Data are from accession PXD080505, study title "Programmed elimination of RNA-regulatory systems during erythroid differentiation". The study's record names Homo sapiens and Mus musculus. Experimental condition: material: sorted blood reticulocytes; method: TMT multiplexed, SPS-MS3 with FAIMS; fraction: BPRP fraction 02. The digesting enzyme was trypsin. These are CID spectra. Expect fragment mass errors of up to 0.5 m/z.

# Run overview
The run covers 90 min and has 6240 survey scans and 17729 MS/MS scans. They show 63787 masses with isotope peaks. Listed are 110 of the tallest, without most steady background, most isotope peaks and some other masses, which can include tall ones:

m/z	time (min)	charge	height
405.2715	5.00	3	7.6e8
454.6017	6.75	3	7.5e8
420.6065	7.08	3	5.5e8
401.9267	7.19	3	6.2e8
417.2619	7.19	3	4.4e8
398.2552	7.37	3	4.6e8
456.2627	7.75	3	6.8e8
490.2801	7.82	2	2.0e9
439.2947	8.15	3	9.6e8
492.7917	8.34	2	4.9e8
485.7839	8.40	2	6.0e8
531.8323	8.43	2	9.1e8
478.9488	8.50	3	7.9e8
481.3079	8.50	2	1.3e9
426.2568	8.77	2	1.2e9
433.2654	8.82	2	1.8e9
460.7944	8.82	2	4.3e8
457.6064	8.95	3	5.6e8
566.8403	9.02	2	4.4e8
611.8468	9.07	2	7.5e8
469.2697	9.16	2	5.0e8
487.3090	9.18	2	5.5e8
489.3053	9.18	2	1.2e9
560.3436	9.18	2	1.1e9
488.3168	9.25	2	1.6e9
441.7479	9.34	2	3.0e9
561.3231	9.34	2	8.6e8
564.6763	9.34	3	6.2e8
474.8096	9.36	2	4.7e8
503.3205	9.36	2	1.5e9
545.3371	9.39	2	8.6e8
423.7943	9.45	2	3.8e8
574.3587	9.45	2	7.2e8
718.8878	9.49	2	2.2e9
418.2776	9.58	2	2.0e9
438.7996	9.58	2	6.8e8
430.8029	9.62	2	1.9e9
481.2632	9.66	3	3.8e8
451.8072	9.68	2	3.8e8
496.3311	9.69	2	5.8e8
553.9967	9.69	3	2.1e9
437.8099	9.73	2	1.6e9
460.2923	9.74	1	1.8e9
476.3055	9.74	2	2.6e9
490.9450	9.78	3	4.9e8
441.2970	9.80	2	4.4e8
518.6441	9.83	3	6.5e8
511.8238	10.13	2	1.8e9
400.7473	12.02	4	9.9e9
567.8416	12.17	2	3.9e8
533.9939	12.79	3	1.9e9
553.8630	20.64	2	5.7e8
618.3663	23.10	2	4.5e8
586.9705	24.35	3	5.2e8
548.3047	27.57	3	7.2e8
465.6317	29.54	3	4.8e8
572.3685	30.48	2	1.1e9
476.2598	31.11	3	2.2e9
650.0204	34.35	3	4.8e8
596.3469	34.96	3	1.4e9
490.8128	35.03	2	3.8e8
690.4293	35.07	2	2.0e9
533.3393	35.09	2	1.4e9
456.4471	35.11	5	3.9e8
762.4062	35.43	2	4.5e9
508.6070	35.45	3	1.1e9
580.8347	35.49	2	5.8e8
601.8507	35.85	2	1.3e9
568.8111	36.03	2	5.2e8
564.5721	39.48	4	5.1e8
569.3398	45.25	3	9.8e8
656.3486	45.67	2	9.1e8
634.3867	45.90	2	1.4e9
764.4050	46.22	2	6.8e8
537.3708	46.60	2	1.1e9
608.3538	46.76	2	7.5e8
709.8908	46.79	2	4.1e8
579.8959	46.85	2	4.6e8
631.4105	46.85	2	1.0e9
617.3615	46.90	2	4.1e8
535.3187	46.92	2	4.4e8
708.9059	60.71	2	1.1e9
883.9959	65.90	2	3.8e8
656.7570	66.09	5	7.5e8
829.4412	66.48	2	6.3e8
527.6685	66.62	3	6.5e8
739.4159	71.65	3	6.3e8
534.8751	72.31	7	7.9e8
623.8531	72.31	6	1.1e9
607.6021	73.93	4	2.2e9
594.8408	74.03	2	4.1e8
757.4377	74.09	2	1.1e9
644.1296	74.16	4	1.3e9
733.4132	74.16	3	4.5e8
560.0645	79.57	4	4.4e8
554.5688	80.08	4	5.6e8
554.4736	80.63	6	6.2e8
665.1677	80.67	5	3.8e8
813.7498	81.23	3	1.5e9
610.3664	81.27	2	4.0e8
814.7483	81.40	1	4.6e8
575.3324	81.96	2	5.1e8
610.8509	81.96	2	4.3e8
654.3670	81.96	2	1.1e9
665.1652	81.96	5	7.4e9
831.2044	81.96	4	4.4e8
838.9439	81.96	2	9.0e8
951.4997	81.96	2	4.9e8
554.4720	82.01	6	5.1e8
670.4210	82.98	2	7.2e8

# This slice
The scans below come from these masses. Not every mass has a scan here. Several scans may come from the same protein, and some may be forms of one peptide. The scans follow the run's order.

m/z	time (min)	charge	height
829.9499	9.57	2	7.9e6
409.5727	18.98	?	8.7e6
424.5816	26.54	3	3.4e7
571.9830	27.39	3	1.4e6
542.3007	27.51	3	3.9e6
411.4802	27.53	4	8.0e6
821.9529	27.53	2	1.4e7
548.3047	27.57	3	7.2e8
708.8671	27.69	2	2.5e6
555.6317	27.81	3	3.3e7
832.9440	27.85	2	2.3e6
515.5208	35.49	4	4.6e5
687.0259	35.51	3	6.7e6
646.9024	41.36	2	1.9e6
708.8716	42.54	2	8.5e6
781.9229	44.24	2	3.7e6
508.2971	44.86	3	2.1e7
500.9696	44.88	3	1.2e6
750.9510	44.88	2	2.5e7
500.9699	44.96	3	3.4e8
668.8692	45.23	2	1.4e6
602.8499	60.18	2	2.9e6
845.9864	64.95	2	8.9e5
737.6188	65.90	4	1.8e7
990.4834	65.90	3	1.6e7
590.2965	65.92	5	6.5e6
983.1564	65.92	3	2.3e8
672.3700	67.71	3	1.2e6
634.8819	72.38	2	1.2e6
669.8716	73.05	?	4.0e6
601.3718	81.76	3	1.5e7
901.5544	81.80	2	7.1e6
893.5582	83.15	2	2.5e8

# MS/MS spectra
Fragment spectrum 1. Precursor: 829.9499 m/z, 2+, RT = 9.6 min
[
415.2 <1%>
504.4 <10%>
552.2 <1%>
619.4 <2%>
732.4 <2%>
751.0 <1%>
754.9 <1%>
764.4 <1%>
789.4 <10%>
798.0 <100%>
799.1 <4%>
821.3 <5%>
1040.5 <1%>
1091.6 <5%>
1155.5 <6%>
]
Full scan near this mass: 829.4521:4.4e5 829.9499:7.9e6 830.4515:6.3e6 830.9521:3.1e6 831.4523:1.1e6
ID: (tmt)-ANHM(ox)EVLDAGK(tmt)
Assignment confidence: 90%
Fragment annotation: y3 at 504.4 | y4 at 619.4 | y5 at 732.4 | b7 at 1040.5 | b8 at 1155.5

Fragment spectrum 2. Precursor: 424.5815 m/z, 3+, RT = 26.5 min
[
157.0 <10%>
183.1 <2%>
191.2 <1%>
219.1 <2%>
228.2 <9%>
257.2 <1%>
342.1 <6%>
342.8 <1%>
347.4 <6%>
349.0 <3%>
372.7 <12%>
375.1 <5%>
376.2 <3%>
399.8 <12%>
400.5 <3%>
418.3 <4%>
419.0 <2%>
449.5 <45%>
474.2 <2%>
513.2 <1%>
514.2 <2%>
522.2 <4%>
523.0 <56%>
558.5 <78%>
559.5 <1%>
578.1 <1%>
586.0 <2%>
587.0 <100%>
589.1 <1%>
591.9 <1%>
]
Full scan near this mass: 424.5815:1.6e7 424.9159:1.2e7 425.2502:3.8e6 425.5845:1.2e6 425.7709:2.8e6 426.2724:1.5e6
ID: VGAFVDAVHK(tmt)
Assignment confidence: 99%
Fragment annotation: b2 at 157.0 | b3 at 228.2 | y4++ at 342.1 | y7+++ at 349.0 | y8+++ at 372.7 | b4 at 375.1 | y5++ at 399.8 | y6++ at 449.5 | b5 at 474.2 | y7++ at 523.0 | y8++ at 558.5 | y9++ at 587.0

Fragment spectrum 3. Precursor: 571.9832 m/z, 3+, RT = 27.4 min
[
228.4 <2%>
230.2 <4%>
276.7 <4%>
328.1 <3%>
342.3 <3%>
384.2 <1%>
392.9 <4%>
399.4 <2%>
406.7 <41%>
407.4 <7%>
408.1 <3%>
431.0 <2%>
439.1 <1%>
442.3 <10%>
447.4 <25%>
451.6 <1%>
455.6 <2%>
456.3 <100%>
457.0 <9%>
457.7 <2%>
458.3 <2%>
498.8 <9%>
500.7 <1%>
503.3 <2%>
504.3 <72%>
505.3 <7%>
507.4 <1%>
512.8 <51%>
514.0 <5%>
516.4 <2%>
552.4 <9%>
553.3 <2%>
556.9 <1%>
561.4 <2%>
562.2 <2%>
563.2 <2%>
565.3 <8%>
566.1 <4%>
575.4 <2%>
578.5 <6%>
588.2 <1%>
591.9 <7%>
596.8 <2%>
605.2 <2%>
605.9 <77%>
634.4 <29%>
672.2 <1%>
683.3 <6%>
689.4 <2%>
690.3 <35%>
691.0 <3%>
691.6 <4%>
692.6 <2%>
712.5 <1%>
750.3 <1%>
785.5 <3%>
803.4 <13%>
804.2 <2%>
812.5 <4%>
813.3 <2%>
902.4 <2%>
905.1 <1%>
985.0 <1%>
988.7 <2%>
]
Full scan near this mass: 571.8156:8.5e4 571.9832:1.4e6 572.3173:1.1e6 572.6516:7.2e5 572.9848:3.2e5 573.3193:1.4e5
ID: (tmt)-ANHMEVLDAGK(tmt)A
Assignment confidence: 99%
Fragment annotation: b3++ at 276.7 | b4++ at 342.3 | b5++ at 406.7 | y2 or b6-H2O++ at 447.4 | b6++ at 456.3 | y3 at 504.3 | y3 iso1 at 505.3 | b7++ at 512.8 | b3 at 552.4 | b3 iso1 at 553.3 | b9++ at 605.9 | b10++ at 634.4 | b4 at 683.3 | y5 at 690.3 | y6-H2O at 785.5 | y6 at 803.4 | y6 iso1 at 804.2 | b5 at 812.5

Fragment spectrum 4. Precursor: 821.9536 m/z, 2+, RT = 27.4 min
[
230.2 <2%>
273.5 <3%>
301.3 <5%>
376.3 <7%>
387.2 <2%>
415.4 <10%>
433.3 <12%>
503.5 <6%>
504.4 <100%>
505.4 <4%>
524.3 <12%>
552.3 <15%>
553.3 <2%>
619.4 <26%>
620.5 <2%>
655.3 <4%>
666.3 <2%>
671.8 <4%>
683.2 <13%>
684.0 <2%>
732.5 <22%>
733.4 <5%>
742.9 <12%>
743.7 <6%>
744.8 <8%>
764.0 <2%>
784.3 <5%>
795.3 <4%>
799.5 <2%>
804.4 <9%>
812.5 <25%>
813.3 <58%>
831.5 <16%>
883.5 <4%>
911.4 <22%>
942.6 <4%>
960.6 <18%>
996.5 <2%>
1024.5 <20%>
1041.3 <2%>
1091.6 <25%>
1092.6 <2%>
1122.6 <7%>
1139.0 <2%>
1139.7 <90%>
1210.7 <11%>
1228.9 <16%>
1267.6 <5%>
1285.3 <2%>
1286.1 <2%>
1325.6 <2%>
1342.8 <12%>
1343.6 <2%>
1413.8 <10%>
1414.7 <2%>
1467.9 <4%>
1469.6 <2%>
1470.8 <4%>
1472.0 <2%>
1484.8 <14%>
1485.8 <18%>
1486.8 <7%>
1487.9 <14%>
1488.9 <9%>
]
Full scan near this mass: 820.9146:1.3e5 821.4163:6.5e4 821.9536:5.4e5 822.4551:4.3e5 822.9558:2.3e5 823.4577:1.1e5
Compared with scan 1, the neutral mass is about 15.99 Da lighter. The peaks in common include that scan's y3, y4 and y5. Shifted by that mass: that scan's b7 to 1024.5, b8 to 1139.7.
ID: (tmt)-ANHMEVLDAGK(tmt)
Assignment confidence: 99%
Fragment annotation: b1 at 301.3 | y1 at 376.3 | b2 or y2-H2O at 415.4 | y2 at 433.3 | y3 at 504.4 | y3 iso1 at 505.4 | a3 at 524.3 | b3 at 552.3 | b3 iso1 at 553.3 | y4 at 619.4 | y4 iso1 at 620.5 | a4 at 655.3 | b4 at 683.2 | y5 at 732.5 | y5 iso1 at 733.4 | b5-NH3 at 795.3 | b5 at 812.5 | prec-H2O++ at 813.3 | y6 at 831.5 | a6 at 883.5 | b6 at 911.4 | y7-H2O at 942.6 | y7 at 960.6 | b7 at 1024.5 | y8 at 1091.6 | y8 iso1 at 1092.6 | b8-NH3 at 1122.6 | b8 at 1139.7 | b9 at 1210.7 | b10 at 1267.6 | y10 at 1342.8

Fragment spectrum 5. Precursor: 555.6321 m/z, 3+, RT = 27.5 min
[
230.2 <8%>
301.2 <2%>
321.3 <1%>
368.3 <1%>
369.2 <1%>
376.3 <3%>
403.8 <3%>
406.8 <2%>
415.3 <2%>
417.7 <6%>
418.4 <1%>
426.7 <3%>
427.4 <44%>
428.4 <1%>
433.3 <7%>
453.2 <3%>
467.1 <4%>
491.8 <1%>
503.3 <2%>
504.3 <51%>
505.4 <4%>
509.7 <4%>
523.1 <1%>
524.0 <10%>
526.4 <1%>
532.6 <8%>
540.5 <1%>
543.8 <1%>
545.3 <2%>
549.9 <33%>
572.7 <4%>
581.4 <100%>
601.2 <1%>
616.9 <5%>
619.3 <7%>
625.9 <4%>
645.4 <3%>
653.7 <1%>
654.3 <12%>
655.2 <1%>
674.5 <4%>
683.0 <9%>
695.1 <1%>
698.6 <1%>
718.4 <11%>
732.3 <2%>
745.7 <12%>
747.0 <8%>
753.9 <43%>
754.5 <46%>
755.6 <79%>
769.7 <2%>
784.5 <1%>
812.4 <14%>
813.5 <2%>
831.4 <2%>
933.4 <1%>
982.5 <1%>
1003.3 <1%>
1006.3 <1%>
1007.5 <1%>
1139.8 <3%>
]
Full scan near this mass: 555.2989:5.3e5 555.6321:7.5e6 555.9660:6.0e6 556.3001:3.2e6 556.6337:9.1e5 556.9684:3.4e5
Relative to scan 4, the neutral mass is about 21.98 Da heavier. Shared peaks include scan 4's y1, y2, y3, y4, y5 and y6.
ID: (tmt)-ANHMEVLDAGK(tmt) with a sodium ion in place of a proton (+21.982 Da); the site is not settled
Assignment confidence: 90%
Fragment annotation: y1 at 376.3 | y2 at 433.3 | b6++ at 467.1 | y3 at 504.3 | y3 iso1 at 505.4 | b7++ at 524.0 | prec-H2O+++ at 549.9 | b8++ at 581.4 | y4 at 619.3 | y9++ at 625.9 | b10++ at 645.4 | y10++ at 683.0 | y5 at 732.3 | y6 at 831.4

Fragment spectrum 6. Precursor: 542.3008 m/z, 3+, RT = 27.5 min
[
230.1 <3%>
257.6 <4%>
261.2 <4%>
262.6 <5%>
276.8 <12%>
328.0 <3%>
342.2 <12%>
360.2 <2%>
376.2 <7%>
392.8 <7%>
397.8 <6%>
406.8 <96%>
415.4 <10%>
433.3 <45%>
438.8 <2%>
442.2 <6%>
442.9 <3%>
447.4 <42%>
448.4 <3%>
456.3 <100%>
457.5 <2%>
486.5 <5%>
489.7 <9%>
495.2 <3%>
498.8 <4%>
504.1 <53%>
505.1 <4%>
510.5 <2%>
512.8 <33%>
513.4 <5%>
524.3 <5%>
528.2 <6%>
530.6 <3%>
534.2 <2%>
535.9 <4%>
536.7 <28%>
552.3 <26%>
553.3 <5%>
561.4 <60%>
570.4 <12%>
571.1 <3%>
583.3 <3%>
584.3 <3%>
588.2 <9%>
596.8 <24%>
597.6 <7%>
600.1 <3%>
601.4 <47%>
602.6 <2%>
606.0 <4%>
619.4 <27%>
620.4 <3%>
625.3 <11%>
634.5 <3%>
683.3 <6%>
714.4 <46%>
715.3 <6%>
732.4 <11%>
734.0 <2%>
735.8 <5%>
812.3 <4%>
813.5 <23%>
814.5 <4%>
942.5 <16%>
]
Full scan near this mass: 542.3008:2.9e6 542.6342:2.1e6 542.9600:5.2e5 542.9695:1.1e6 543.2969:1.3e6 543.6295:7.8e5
ID: no peptide assigned

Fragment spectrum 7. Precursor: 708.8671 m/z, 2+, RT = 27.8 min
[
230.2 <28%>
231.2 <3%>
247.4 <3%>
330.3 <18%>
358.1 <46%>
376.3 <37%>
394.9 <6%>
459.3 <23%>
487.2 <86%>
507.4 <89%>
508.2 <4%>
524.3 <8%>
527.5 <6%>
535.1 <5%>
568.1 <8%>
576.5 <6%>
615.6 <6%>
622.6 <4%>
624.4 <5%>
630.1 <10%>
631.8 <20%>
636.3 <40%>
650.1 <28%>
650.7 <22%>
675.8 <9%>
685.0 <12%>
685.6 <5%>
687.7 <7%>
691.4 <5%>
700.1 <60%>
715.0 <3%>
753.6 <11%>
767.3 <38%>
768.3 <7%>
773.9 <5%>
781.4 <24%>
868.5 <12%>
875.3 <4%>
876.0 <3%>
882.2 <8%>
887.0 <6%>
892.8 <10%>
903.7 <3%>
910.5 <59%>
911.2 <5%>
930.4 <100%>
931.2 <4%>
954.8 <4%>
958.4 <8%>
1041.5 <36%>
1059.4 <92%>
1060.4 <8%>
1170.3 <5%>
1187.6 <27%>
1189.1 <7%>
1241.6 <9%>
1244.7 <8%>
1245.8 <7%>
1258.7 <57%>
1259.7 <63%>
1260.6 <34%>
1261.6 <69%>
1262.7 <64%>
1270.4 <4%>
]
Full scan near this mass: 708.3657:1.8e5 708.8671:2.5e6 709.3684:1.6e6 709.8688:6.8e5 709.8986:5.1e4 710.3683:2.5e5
ID: (tmt)-QEYMEMK(tmt)
Assignment confidence: 99%
Fragment annotation: a1 at 330.3 | b1 at 358.1 | y1 at 376.3 | a2 at 459.3 | b2 at 487.2 | y2 at 507.4 | y2 iso1 at 508.2 | y3 at 636.3 | b3 at 650.1 | prec-H2O++ at 700.1 | y4 at 767.3 | y4 iso1 at 768.3 | b4 at 781.4 | b5 at 910.5 | y5 at 930.4 | y5 iso1 at 931.2 | b6 at 1041.5 | y6 at 1059.4 | y6 iso1 at 1060.4

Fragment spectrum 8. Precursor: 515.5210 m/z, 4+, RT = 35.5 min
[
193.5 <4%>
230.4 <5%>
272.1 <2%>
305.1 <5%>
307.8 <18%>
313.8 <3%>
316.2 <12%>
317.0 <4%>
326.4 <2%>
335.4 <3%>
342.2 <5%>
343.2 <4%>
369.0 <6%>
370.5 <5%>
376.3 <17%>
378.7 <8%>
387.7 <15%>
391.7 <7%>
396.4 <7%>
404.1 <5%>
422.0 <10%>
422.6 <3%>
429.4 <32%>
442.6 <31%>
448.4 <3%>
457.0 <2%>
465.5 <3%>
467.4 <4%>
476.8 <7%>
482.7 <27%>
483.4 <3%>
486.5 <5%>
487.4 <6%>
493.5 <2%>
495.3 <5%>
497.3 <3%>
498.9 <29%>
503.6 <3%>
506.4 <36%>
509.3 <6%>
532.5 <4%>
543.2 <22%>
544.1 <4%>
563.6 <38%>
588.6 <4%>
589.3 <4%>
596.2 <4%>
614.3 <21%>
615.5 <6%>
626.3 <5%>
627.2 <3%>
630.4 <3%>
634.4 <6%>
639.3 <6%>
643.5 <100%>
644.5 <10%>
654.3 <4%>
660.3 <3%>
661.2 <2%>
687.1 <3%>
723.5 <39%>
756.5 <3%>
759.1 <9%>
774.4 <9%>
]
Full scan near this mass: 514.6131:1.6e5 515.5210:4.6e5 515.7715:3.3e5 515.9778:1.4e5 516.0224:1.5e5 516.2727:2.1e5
ID: (tmt)-SPEAC(cam)C(cam)ELTLQPLRR
Assignment confidence: 99%
Fragment annotation: b4++ at 307.8 | y9+++ at 376.3 | b5++ at 387.7 | y10+++ at 429.4 | y7++ at 442.6 | y11+++ at 482.7 | y8++ at 498.9 | y12+++ at 506.4 | b3 at 543.2 | b3 iso1 at 544.1 | y9++ at 563.6 | b4 at 614.3 | b4 iso1 at 615.5 | y10++ at 643.5 | y11++ at 723.5 | y12++ at 759.1 | b5 at 774.4

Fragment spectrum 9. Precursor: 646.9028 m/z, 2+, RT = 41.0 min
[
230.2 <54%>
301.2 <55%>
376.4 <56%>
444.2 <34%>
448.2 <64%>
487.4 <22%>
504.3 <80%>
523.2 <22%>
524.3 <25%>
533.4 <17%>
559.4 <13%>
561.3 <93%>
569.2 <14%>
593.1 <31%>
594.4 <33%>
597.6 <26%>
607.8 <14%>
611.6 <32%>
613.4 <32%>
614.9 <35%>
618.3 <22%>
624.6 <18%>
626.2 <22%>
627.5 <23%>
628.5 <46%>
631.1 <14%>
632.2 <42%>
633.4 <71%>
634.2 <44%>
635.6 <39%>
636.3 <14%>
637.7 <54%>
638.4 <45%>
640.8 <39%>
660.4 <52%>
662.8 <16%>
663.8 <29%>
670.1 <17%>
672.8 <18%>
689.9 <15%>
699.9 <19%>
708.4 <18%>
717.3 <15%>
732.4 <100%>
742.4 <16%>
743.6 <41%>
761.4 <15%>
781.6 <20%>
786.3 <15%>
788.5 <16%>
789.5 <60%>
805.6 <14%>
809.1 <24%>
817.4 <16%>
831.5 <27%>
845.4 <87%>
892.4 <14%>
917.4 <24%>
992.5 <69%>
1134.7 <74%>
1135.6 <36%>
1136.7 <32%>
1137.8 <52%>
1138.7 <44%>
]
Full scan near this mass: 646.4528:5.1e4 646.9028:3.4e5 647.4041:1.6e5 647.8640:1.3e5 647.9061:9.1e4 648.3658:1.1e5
ID: (tmt)-AFLVEQK(tmt)
Assignment confidence: 99%
Fragment annotation: b1 at 301.2 | y1 at 376.4 | b2 at 448.2 | y2 at 504.3 | a3 at 533.4 | b3 at 561.3 | y3 at 633.4 | prec-H2O++ at 637.7 | b4 at 660.4 | y4 at 732.4 | a5 at 761.4 | b5 at 789.5 | y5 at 845.4 | b6 at 917.4 | y6 at 992.5

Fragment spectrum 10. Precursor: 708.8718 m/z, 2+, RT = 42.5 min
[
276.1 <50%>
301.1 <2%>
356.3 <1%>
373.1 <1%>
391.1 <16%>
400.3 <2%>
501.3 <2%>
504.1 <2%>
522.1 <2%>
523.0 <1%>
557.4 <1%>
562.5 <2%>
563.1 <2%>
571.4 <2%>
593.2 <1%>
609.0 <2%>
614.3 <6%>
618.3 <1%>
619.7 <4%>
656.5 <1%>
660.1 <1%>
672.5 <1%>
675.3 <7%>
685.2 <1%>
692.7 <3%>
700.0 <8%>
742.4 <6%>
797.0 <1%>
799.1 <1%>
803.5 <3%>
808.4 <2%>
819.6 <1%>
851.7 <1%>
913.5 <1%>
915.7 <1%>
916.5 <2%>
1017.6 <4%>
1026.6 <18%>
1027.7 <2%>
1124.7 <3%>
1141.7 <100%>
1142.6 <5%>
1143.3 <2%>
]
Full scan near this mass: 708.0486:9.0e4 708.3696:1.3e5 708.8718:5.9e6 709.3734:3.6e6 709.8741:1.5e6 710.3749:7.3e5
ID: (tmt)-AVTLQGNLDPC(cam)
Assignment confidence: 99%
Fragment annotation: y2 at 276.1 | b1 at 301.1 | y3 at 391.1 | b2 at 400.3 | b4 at 614.3 | y6 at 675.3 | prec-H2O++ at 700.0 | b5 at 742.4 | y7 at 803.5 | b8 at 1026.6 | b8 iso1 at 1027.7 | b9-NH3 at 1124.7 | b9 at 1141.7 | b9 iso1 at 1142.6

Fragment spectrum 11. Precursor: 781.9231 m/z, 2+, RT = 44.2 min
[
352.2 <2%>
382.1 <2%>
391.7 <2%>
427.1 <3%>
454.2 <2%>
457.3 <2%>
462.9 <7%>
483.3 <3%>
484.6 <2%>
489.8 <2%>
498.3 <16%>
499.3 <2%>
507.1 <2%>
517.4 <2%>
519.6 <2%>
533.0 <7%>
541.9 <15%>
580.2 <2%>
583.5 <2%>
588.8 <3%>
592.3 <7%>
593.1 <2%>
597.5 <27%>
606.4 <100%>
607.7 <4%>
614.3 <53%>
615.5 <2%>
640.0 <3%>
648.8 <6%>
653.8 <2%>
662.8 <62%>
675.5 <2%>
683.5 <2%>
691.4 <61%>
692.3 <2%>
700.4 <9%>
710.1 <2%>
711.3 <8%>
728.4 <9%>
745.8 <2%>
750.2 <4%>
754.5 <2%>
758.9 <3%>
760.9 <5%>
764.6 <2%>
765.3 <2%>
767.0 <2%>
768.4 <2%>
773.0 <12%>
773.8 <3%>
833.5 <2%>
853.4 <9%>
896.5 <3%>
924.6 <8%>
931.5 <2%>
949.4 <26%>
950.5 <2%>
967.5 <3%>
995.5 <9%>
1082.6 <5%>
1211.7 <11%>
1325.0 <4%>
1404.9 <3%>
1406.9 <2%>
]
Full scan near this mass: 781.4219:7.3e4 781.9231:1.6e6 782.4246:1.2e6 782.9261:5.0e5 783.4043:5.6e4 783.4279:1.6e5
ID: (tmt)-LRDPAAAASELGY
Assignment confidence: 99%
Fragment annotation: y3 at 352.2 | b8++ at 498.3 | b2 at 499.3 | b9++ at 541.9 | b10++ at 606.4 | b3 at 614.3 | b3 iso1 at 615.5 | b11++ at 662.8 | b12++ at 691.4 | b4 at 711.3 | a5 at 754.5 | prec-H2O++ at 773.0 | b6 at 853.4 | a7 at 896.5 | b7 at 924.6 | y10 at 949.4 | y10 iso1 at 950.5 | a8 at 967.5 | b8 at 995.5 | b9 at 1082.6 | b10 at 1211.7

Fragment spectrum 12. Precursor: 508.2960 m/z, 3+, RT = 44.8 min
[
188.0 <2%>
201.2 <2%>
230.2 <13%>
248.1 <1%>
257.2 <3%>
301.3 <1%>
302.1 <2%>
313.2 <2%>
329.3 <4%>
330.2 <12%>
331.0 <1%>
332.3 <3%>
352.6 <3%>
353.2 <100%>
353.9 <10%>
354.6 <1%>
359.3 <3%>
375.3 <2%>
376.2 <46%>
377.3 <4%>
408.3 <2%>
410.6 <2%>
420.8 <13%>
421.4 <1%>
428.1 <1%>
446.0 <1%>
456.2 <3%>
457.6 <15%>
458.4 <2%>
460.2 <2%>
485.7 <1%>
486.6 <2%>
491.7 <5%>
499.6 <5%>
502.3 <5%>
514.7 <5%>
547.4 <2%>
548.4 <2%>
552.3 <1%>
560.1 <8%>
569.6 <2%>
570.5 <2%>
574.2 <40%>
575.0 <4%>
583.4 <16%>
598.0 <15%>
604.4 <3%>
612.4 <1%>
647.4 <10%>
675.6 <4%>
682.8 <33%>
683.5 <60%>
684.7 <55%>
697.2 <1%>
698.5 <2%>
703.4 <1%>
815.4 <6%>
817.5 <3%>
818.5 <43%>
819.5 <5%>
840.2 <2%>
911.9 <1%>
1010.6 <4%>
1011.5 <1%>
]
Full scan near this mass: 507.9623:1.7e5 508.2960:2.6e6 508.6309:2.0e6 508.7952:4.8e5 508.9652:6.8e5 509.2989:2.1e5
ID: (tmt)-VGAFVDAVHK(tmt), carrying a sodium ion in place of a proton (+21.982 Da) at an undetermined site
Assignment confidence: 90%
Fragment annotation: y2++ at 257.2 | b1 at 329.3 | b5++ at 352.6 | y1-NH3 at 359.3 | y1 at 376.2 | y1 iso1 at 377.3 | b6++ at 420.8 | b7++ at 456.2 | b3 at 457.6 | b9++ at 574.2 | y9++ at 598.0 | b4 at 604.4 | y4 at 683.5 | b8 at 1010.6 | b8 iso1 at 1011.5

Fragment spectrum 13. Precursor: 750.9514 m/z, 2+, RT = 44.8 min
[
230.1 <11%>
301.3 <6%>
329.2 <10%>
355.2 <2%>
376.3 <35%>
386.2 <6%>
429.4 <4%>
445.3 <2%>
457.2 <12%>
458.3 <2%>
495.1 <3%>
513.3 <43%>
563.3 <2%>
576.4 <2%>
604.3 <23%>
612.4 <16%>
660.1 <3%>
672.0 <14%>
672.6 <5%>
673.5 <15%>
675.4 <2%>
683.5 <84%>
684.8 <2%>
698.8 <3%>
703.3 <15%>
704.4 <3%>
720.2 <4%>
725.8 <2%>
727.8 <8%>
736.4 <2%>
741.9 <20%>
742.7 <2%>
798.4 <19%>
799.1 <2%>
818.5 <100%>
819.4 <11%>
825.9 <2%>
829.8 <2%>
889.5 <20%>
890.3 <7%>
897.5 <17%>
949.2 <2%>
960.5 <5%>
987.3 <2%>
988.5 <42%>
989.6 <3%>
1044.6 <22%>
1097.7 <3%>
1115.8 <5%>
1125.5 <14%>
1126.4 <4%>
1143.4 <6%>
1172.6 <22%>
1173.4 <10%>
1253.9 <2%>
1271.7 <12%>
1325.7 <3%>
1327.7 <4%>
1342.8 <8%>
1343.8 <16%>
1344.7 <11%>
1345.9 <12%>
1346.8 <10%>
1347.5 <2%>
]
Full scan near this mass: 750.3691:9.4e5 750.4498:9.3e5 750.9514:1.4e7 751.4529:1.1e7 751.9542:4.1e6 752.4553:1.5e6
Relative to scan 2, this peptide measures about 229.17 Da heavier. Moved by the same mass: scan 2's b2 to 386.2, b3 to 457.2, b4 to 604.3, b5 to 703.3.
ID: (tmt)-VGAFVDAVHK(tmt)
Assignment confidence: 99%
Fragment annotation: a1 at 301.3 | b1 at 329.2 | y1 at 376.3 | b2 at 386.2 | a3 at 429.4 | b3 at 457.2 | b3 iso1 at 458.3 | y2 at 513.3 | b9++ at 563.3 | b4 at 604.3 | y3 at 612.4 | a5 at 675.4 | y4 at 683.5 | b5 at 703.3 | b5 iso1 at 704.4 | prec-H2O++ at 741.9 | y5 at 798.4 | b6 at 818.5 | b6 iso1 at 819.4 | b7 at 889.5 | b7 iso1 at 890.3 | y6 at 897.5 | a8 at 960.5 | b8 at 988.5 | b8 iso1 at 989.6 | y7 at 1044.6 | b9 at 1125.5 | b9 iso1 at 1126.4 | y9 at 1172.6 | y9 iso1 at 1173.4

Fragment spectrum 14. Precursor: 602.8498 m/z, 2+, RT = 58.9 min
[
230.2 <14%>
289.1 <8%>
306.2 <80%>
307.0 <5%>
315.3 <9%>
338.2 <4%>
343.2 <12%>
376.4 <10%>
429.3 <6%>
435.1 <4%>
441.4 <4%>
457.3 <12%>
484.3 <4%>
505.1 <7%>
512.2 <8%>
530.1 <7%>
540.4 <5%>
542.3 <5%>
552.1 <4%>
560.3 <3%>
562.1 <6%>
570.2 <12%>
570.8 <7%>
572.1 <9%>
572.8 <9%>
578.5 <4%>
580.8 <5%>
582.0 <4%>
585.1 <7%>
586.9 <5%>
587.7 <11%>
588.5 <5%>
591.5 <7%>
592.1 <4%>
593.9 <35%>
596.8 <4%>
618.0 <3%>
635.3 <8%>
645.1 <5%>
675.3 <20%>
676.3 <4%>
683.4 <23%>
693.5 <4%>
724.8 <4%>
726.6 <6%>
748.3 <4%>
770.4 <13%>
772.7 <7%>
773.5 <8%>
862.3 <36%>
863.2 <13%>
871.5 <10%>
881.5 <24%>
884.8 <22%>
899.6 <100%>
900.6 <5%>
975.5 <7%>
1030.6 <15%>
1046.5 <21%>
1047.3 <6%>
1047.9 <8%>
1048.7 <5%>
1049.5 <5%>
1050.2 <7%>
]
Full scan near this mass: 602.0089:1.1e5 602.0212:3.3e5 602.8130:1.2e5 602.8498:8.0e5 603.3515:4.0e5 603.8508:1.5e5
ID: (tmt)-INILSEMR
Assignment confidence: 99%
Fragment annotation: y2-NH3 at 289.1 | y2 at 306.2 | a1 at 315.3 | b1 at 343.2 | a2 at 429.3 | y3 at 435.1 | b2 at 457.3 | y4-NH3 at 505.1 | a3 at 542.3 | b3 at 570.2 | prec-H2O++ at 593.9 | y5 at 635.3 | b4 at 683.4 | y6 at 748.3 | b5 at 770.4 | y7 at 862.3 | y7 iso1 at 863.2 | b6-H2O at 881.5 | b6 at 899.6 | b6 iso1 at 900.6 | b7 at 1030.6

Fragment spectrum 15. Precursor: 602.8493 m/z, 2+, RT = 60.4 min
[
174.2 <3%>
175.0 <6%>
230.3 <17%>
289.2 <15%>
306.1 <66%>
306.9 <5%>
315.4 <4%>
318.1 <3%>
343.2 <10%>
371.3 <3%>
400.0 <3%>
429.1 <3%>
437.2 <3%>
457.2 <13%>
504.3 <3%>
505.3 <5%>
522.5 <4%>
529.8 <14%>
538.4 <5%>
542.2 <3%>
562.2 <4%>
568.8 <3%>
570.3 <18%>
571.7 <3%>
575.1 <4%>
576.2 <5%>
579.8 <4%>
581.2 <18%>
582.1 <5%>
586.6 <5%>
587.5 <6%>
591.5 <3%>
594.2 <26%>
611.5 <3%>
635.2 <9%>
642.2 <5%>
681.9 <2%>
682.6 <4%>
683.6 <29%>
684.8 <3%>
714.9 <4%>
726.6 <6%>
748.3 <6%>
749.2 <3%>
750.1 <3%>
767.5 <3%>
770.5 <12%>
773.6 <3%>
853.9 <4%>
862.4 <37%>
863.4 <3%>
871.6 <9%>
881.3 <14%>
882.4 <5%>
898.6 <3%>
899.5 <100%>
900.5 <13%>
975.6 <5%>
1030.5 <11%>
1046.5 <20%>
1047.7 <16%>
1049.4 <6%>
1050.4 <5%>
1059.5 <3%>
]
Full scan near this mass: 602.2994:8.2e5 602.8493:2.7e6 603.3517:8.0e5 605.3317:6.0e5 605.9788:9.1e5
Same precursor as scan 14, but 2 min later. The peaks in common include that scan's b3, b5, b6, b7, y2, y5, y6 and y7.
ID: (tmt)-INILSEMR
Assignment confidence: 99%
Fragment annotation: y1 at 175.0 | y2 at 306.1 | a1 at 315.4 | y5++ at 318.1 | b1 at 343.2 | b2 at 457.2 | y4-H2O at 504.3 | b3 at 570.3 | y5 at 635.2 | y6 at 748.3 | y6 iso1 at 749.2 | b5 at 770.5 | y7 at 862.4 | y7 iso1 at 863.4 | b6 at 899.5 | b6 iso1 at 900.5 | b7 at 1030.5

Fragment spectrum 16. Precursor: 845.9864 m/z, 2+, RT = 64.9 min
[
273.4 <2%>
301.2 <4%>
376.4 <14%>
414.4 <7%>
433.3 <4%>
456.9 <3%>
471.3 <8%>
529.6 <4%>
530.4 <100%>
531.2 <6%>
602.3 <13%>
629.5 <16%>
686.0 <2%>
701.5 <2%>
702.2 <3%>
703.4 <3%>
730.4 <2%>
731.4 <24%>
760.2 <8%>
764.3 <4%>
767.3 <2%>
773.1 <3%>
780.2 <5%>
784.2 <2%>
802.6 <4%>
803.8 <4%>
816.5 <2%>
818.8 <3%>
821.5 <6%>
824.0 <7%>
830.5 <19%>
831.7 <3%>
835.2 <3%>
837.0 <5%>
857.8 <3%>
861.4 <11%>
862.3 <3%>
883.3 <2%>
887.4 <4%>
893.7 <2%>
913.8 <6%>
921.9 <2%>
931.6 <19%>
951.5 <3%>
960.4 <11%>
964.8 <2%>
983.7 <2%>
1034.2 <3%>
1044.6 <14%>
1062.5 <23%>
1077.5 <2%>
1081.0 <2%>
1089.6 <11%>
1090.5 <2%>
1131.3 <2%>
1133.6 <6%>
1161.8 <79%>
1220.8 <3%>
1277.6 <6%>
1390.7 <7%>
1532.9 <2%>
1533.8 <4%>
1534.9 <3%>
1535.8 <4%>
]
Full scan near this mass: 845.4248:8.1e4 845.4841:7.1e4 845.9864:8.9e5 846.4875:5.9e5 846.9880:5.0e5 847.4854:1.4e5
ID: (tmt)-ALGMEVTMVPGK(tmt)
Assignment confidence: 99%
Fragment annotation: a1 at 273.4 | b1 at 301.2 | y1 at 376.4 | b2 at 414.4 | y2 at 433.3 | b3 at 471.3 | y3 at 530.4 | y3 iso1 at 531.2 | b4 at 602.3 | y4 at 629.5 | a5 at 703.4 | b5 at 731.4 | y5 at 760.2 | a6 at 802.6 | b6 at 830.5 | prec-H2O++ at 837.0 | y6 at 861.4 | y6 iso1 at 862.3 | b7 at 931.6 | y7 at 960.4 | b8-H2O at 1044.6 | b8 at 1062.5 | y8 at 1089.6 | y8 iso1 at 1090.5 | b9 at 1161.8 | y9 at 1220.8 | y10 at 1277.6 | y11 at 1390.7

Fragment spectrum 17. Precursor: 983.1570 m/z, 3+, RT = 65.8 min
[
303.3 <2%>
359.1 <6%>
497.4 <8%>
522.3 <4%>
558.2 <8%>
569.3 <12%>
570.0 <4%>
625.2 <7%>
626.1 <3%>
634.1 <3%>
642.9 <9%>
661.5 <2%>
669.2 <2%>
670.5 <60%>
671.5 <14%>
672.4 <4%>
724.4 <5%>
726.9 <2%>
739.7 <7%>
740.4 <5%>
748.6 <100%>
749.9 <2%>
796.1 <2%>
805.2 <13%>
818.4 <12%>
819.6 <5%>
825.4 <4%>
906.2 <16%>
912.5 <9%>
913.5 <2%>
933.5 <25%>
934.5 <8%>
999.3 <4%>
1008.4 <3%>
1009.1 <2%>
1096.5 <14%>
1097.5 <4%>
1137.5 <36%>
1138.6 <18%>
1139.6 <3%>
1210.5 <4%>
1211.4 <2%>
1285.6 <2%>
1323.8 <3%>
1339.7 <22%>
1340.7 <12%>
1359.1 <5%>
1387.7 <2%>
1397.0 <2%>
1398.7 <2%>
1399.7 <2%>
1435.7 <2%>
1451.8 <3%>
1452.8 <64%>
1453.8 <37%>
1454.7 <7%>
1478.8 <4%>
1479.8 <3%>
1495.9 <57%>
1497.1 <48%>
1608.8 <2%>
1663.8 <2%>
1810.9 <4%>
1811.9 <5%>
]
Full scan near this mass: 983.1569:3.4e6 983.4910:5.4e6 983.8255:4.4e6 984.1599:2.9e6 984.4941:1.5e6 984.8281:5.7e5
ID: (tmt)-EAQIFDYNEIPNFPQSTVQGHAGR
Assignment confidence: 99%
Fragment annotation: y3 at 303.3 | b1 at 359.1 | y5 at 497.4 | b3 at 558.2 | y11++ at 569.3 | y6 at 625.2 | y6 iso1 at 626.1 | y12++ at 642.9 | b9++ at 670.5 | y7 at 724.4 | y14++ at 748.6 | y15++ at 805.2 | b5 at 818.4 | b5 iso1 at 819.6 | y8 at 825.4 | b13++ at 906.2 | y9 at 912.5 | y9 iso1 at 913.5 | b6 at 933.5 | b6 iso1 at 934.5 | b7 at 1096.5 | b7 iso1 at 1097.5 | y11 at 1137.5 | y11 iso1 at 1138.6 | b8 at 1210.5 | b8 iso1 at 1211.4 | b9 at 1339.7 | b9 iso1 at 1340.7 | y13 at 1398.7 | y13 iso1 at 1399.7 | b10 at 1452.8 | b10 iso1 at 1453.8 | y14-NH3 at 1478.8 | y14-NH3 iso1 at 1479.8 | y14 at 1495.9 | y15 at 1608.8 | b12 at 1663.8 | b13 at 1810.9 | b13 iso1 at 1811.9

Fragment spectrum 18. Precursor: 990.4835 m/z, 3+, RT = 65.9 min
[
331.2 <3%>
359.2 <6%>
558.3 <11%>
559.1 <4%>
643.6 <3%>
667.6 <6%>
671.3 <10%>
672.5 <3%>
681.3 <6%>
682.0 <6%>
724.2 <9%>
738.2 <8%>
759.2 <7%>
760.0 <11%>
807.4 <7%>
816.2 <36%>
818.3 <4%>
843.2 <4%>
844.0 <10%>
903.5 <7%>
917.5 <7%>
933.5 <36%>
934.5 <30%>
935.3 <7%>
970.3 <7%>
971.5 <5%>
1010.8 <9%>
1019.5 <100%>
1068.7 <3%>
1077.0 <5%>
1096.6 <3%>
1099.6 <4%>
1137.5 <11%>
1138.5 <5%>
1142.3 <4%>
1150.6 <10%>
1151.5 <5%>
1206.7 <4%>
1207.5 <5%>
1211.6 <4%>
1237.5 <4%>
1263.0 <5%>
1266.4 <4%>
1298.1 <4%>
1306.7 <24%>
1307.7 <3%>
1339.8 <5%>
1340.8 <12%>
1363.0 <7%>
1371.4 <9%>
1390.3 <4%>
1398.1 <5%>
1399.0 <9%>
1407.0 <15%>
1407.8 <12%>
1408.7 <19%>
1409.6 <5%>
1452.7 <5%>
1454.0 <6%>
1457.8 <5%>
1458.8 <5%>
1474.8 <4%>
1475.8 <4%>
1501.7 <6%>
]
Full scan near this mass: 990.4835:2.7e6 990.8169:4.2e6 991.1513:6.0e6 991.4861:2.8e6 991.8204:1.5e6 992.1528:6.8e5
ID: not identified

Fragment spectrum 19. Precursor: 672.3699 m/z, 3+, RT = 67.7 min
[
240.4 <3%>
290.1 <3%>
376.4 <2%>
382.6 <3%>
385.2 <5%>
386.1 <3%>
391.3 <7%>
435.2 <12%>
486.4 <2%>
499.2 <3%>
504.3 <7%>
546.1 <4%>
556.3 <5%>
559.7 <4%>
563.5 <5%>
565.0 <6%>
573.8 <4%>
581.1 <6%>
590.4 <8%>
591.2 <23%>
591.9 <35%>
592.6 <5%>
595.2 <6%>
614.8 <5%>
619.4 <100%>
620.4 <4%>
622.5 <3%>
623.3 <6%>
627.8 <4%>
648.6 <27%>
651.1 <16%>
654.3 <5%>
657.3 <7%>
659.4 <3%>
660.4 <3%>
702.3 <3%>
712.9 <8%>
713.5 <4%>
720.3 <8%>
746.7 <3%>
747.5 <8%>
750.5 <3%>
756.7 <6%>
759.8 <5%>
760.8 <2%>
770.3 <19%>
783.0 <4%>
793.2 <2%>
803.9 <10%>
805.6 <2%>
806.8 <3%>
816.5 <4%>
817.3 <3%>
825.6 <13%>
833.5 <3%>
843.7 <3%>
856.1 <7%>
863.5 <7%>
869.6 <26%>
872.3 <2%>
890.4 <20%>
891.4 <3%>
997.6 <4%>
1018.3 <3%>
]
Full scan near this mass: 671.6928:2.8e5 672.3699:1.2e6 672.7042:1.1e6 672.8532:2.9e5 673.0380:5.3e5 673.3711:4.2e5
ID: (tmt)-ANEILVQQGLESLTDR
Assignment confidence: 99%
Fragment annotation: y2 at 290.1 | y3 at 391.3 | b6++ at 435.2 | y4 at 504.3 | y10++ at 573.8 | y5 at 591.2 | b9++ at 591.9 | y11++ at 623.3 | b10++ at 648.6 | b4 at 657.3 | y6-H2O at 702.3 | b11++ at 712.9 | y6 at 720.3 | b12-H2O++ at 747.5 | b5 at 770.3 | b13-H2O++ at 803.9 | y7 at 833.5 | b6 at 869.6 | y8 at 890.4 | y8 iso1 at 891.4 | b7 at 997.6

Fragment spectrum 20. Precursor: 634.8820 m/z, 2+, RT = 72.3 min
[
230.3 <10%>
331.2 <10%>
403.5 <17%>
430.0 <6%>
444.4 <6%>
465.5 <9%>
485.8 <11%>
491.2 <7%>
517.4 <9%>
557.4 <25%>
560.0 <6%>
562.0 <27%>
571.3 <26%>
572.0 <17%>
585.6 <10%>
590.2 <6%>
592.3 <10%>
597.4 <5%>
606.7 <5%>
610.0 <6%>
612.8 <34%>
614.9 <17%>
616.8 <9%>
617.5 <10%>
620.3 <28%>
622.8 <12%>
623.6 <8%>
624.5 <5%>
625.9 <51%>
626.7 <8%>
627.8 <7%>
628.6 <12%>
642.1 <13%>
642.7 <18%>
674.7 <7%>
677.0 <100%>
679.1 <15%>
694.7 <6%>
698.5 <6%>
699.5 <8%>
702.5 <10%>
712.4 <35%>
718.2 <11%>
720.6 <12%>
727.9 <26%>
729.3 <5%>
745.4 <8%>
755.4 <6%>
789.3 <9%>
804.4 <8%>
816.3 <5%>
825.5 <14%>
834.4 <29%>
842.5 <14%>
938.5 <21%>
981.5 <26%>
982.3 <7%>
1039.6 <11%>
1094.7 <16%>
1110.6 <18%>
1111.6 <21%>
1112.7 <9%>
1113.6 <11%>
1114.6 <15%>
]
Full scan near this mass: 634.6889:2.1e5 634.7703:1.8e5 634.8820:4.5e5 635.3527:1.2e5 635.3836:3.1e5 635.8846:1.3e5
ID: (tmt)-TLLYNFIR
Assignment confidence: 99%
Fragment annotation: b1 at 331.2 | b2 at 444.4 | b3 at 557.4 | prec-H2O++ at 625.9 | b4-H2O at 702.5 | y5 at 712.4 | y6 at 825.5 | b5 at 834.4 | y7 at 938.5 | b6 at 981.5 | b7 at 1094.7

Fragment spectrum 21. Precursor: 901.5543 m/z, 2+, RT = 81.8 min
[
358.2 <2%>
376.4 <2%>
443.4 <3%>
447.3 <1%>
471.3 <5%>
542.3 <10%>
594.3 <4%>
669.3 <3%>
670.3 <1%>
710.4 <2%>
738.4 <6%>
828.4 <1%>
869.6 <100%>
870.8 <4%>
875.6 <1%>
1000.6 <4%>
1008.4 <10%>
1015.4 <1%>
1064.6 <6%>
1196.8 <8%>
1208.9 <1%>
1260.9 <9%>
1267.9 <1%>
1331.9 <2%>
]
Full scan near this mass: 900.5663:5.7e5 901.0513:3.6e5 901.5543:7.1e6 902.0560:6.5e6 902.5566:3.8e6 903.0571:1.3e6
ID: (tmt)-AGLAPVPM(ox)IIFAK(tmt)
Assignment confidence: 99%
Fragment annotation: y1 at 376.4 | a3 at 443.4 | y2 at 447.3 | b3 at 471.3 | b4 at 542.3 | y3 at 594.3 | a6 at 710.4 | b6 at 738.4 | y7 at 1064.6 | b10 at 1208.9 | y9 at 1260.9 | y10 at 1331.9

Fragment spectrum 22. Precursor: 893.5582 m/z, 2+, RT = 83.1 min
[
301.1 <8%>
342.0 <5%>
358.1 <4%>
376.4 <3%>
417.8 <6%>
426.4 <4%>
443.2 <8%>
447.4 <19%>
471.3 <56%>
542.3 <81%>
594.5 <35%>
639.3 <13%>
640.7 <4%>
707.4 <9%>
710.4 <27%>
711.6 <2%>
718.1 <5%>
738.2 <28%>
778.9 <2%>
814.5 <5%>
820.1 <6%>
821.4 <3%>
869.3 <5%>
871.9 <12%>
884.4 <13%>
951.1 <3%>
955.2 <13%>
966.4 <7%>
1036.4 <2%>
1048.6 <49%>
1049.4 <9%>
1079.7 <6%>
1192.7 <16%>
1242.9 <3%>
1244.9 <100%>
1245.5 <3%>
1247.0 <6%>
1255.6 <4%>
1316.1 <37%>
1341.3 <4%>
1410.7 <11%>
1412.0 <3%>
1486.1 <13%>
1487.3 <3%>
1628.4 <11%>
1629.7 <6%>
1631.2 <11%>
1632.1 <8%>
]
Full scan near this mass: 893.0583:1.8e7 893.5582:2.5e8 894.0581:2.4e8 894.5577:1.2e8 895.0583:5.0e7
Against scan 21, the neutral mass is about 15.99 Da lighter. Recurring here: scan 21's b3, b4, b6, y1, y2 and y3. Moved by the same mass: scan 21's b10 to 1192.7, y7 to 1048.6, y9 to 1244.9, y10 to 1316.1.
ID: (tmt)-AGLAPVPMIIFAK(tmt)
Assignment confidence: 99%
Fragment annotation: b1 at 301.1 | y1 at 376.4 | a3 at 443.2 | y2 at 447.4 | b3 at 471.3 | b4 at 542.3 | y3 at 594.5 | b5 at 639.3 | y4 at 707.4 | a6 at 710.4 | b6 at 738.2 | prec-H2O++ at 884.4 | b8 at 966.4 | y7 at 1048.6 | b9 at 1079.7 | b10 at 1192.7 | y9 at 1244.9 | y10 at 1316.1 | b12 at 1410.7 | y11-NH3 at 1412.0 | y12 at 1486.1 | y12 iso1 at 1487.3

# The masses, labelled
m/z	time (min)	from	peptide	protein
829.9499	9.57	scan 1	(tmt)-ANHM(ox)EVLDAGK(tmt)	Pnp
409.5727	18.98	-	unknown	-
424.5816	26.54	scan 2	VGAFVDAVHK(tmt)	Urod
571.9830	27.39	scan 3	(tmt)-ANHMEVLDAGK(tmt)A	Pnp
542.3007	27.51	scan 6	unknown	-
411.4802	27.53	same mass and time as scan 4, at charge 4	(tmt)-ANHMEVLDAGK(tmt)	Pnp
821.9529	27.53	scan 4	(tmt)-ANHMEVLDAGK(tmt)	Pnp
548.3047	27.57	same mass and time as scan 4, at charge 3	(tmt)-ANHMEVLDAGK(tmt)	Pnp
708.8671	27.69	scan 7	(tmt)-QEYMEMK(tmt)	Trim25
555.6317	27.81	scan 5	(tmt)-ANHMEVLDAGK(tmt) plus a sodium ion in place of a proton (+21.982 Da), site not determined	Pnp
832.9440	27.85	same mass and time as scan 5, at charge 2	(tmt)-ANHMEVLDAGK(tmt) with a sodium ion in place of a proton (+21.982 Da); the site is not settled	Pnp
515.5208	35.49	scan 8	(tmt)-SPEAC(cam)C(cam)ELTLQPLRR	Urod
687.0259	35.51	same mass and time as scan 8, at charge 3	(tmt)-SPEAC(cam)C(cam)ELTLQPLRR	Urod
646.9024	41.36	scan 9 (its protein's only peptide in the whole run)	(tmt)-AFLVEQK(tmt)	Haus6 (rests on one peptide)
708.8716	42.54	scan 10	(tmt)-AVTLQGNLDPC(cam)	Urod
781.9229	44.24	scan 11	(tmt)-LRDPAAAASELGY	Urod
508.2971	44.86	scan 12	(tmt)-VGAFVDAVHK(tmt) with a sodium ion in place of a proton (+21.982 Da) (unlocalised)	Urod
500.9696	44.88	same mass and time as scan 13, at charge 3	(tmt)-VGAFVDAVHK(tmt)	Urod
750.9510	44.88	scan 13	(tmt)-VGAFVDAVHK(tmt)	Urod
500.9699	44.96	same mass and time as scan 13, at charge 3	(tmt)-VGAFVDAVHK(tmt)	Urod
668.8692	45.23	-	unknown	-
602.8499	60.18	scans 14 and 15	(tmt)-INILSEMR	Pla2g4c
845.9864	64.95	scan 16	(tmt)-ALGMEVTMVPGK(tmt)	Urod
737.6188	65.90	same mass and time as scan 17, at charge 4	(tmt)-EAQIFDYNEIPNFPQSTVQGHAGR	Pnp
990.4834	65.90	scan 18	unknown	-
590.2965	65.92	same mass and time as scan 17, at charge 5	(tmt)-EAQIFDYNEIPNFPQSTVQGHAGR	Pnp
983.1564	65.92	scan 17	(tmt)-EAQIFDYNEIPNFPQSTVQGHAGR	Pnp
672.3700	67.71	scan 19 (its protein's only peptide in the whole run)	(tmt)-ANEILVQQGLESLTDR	Dlgap5 (rests on one peptide)
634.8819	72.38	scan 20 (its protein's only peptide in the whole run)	(tmt)-TLLYNFIR	Dym (rests on one peptide)
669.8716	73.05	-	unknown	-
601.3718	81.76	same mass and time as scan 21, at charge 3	(tmt)-AGLAPVPM(ox)IIFAK(tmt)	Urod
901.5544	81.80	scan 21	(tmt)-AGLAPVPM(ox)IIFAK(tmt)	Urod
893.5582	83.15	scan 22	(tmt)-AGLAPVPMIIFAK(tmt)	Urod

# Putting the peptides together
- Scans 1, 3, 4, 5 and 17: 3 peptides of Purine nucleoside phosphorylase (Pnp, P23492). These scans cover residues 44-67 and 255-266 of its 289 residues.
- Scans 2, 8, 10, 11, 12, 13, 16, 21 and 22: 6 peptides of Uroporphyrinogen decarboxylase (Urod, P70697). These scans cover residues 61-75, 93-104, 121-133, 251-263, 298-308 and 350-359 of its 367 residues.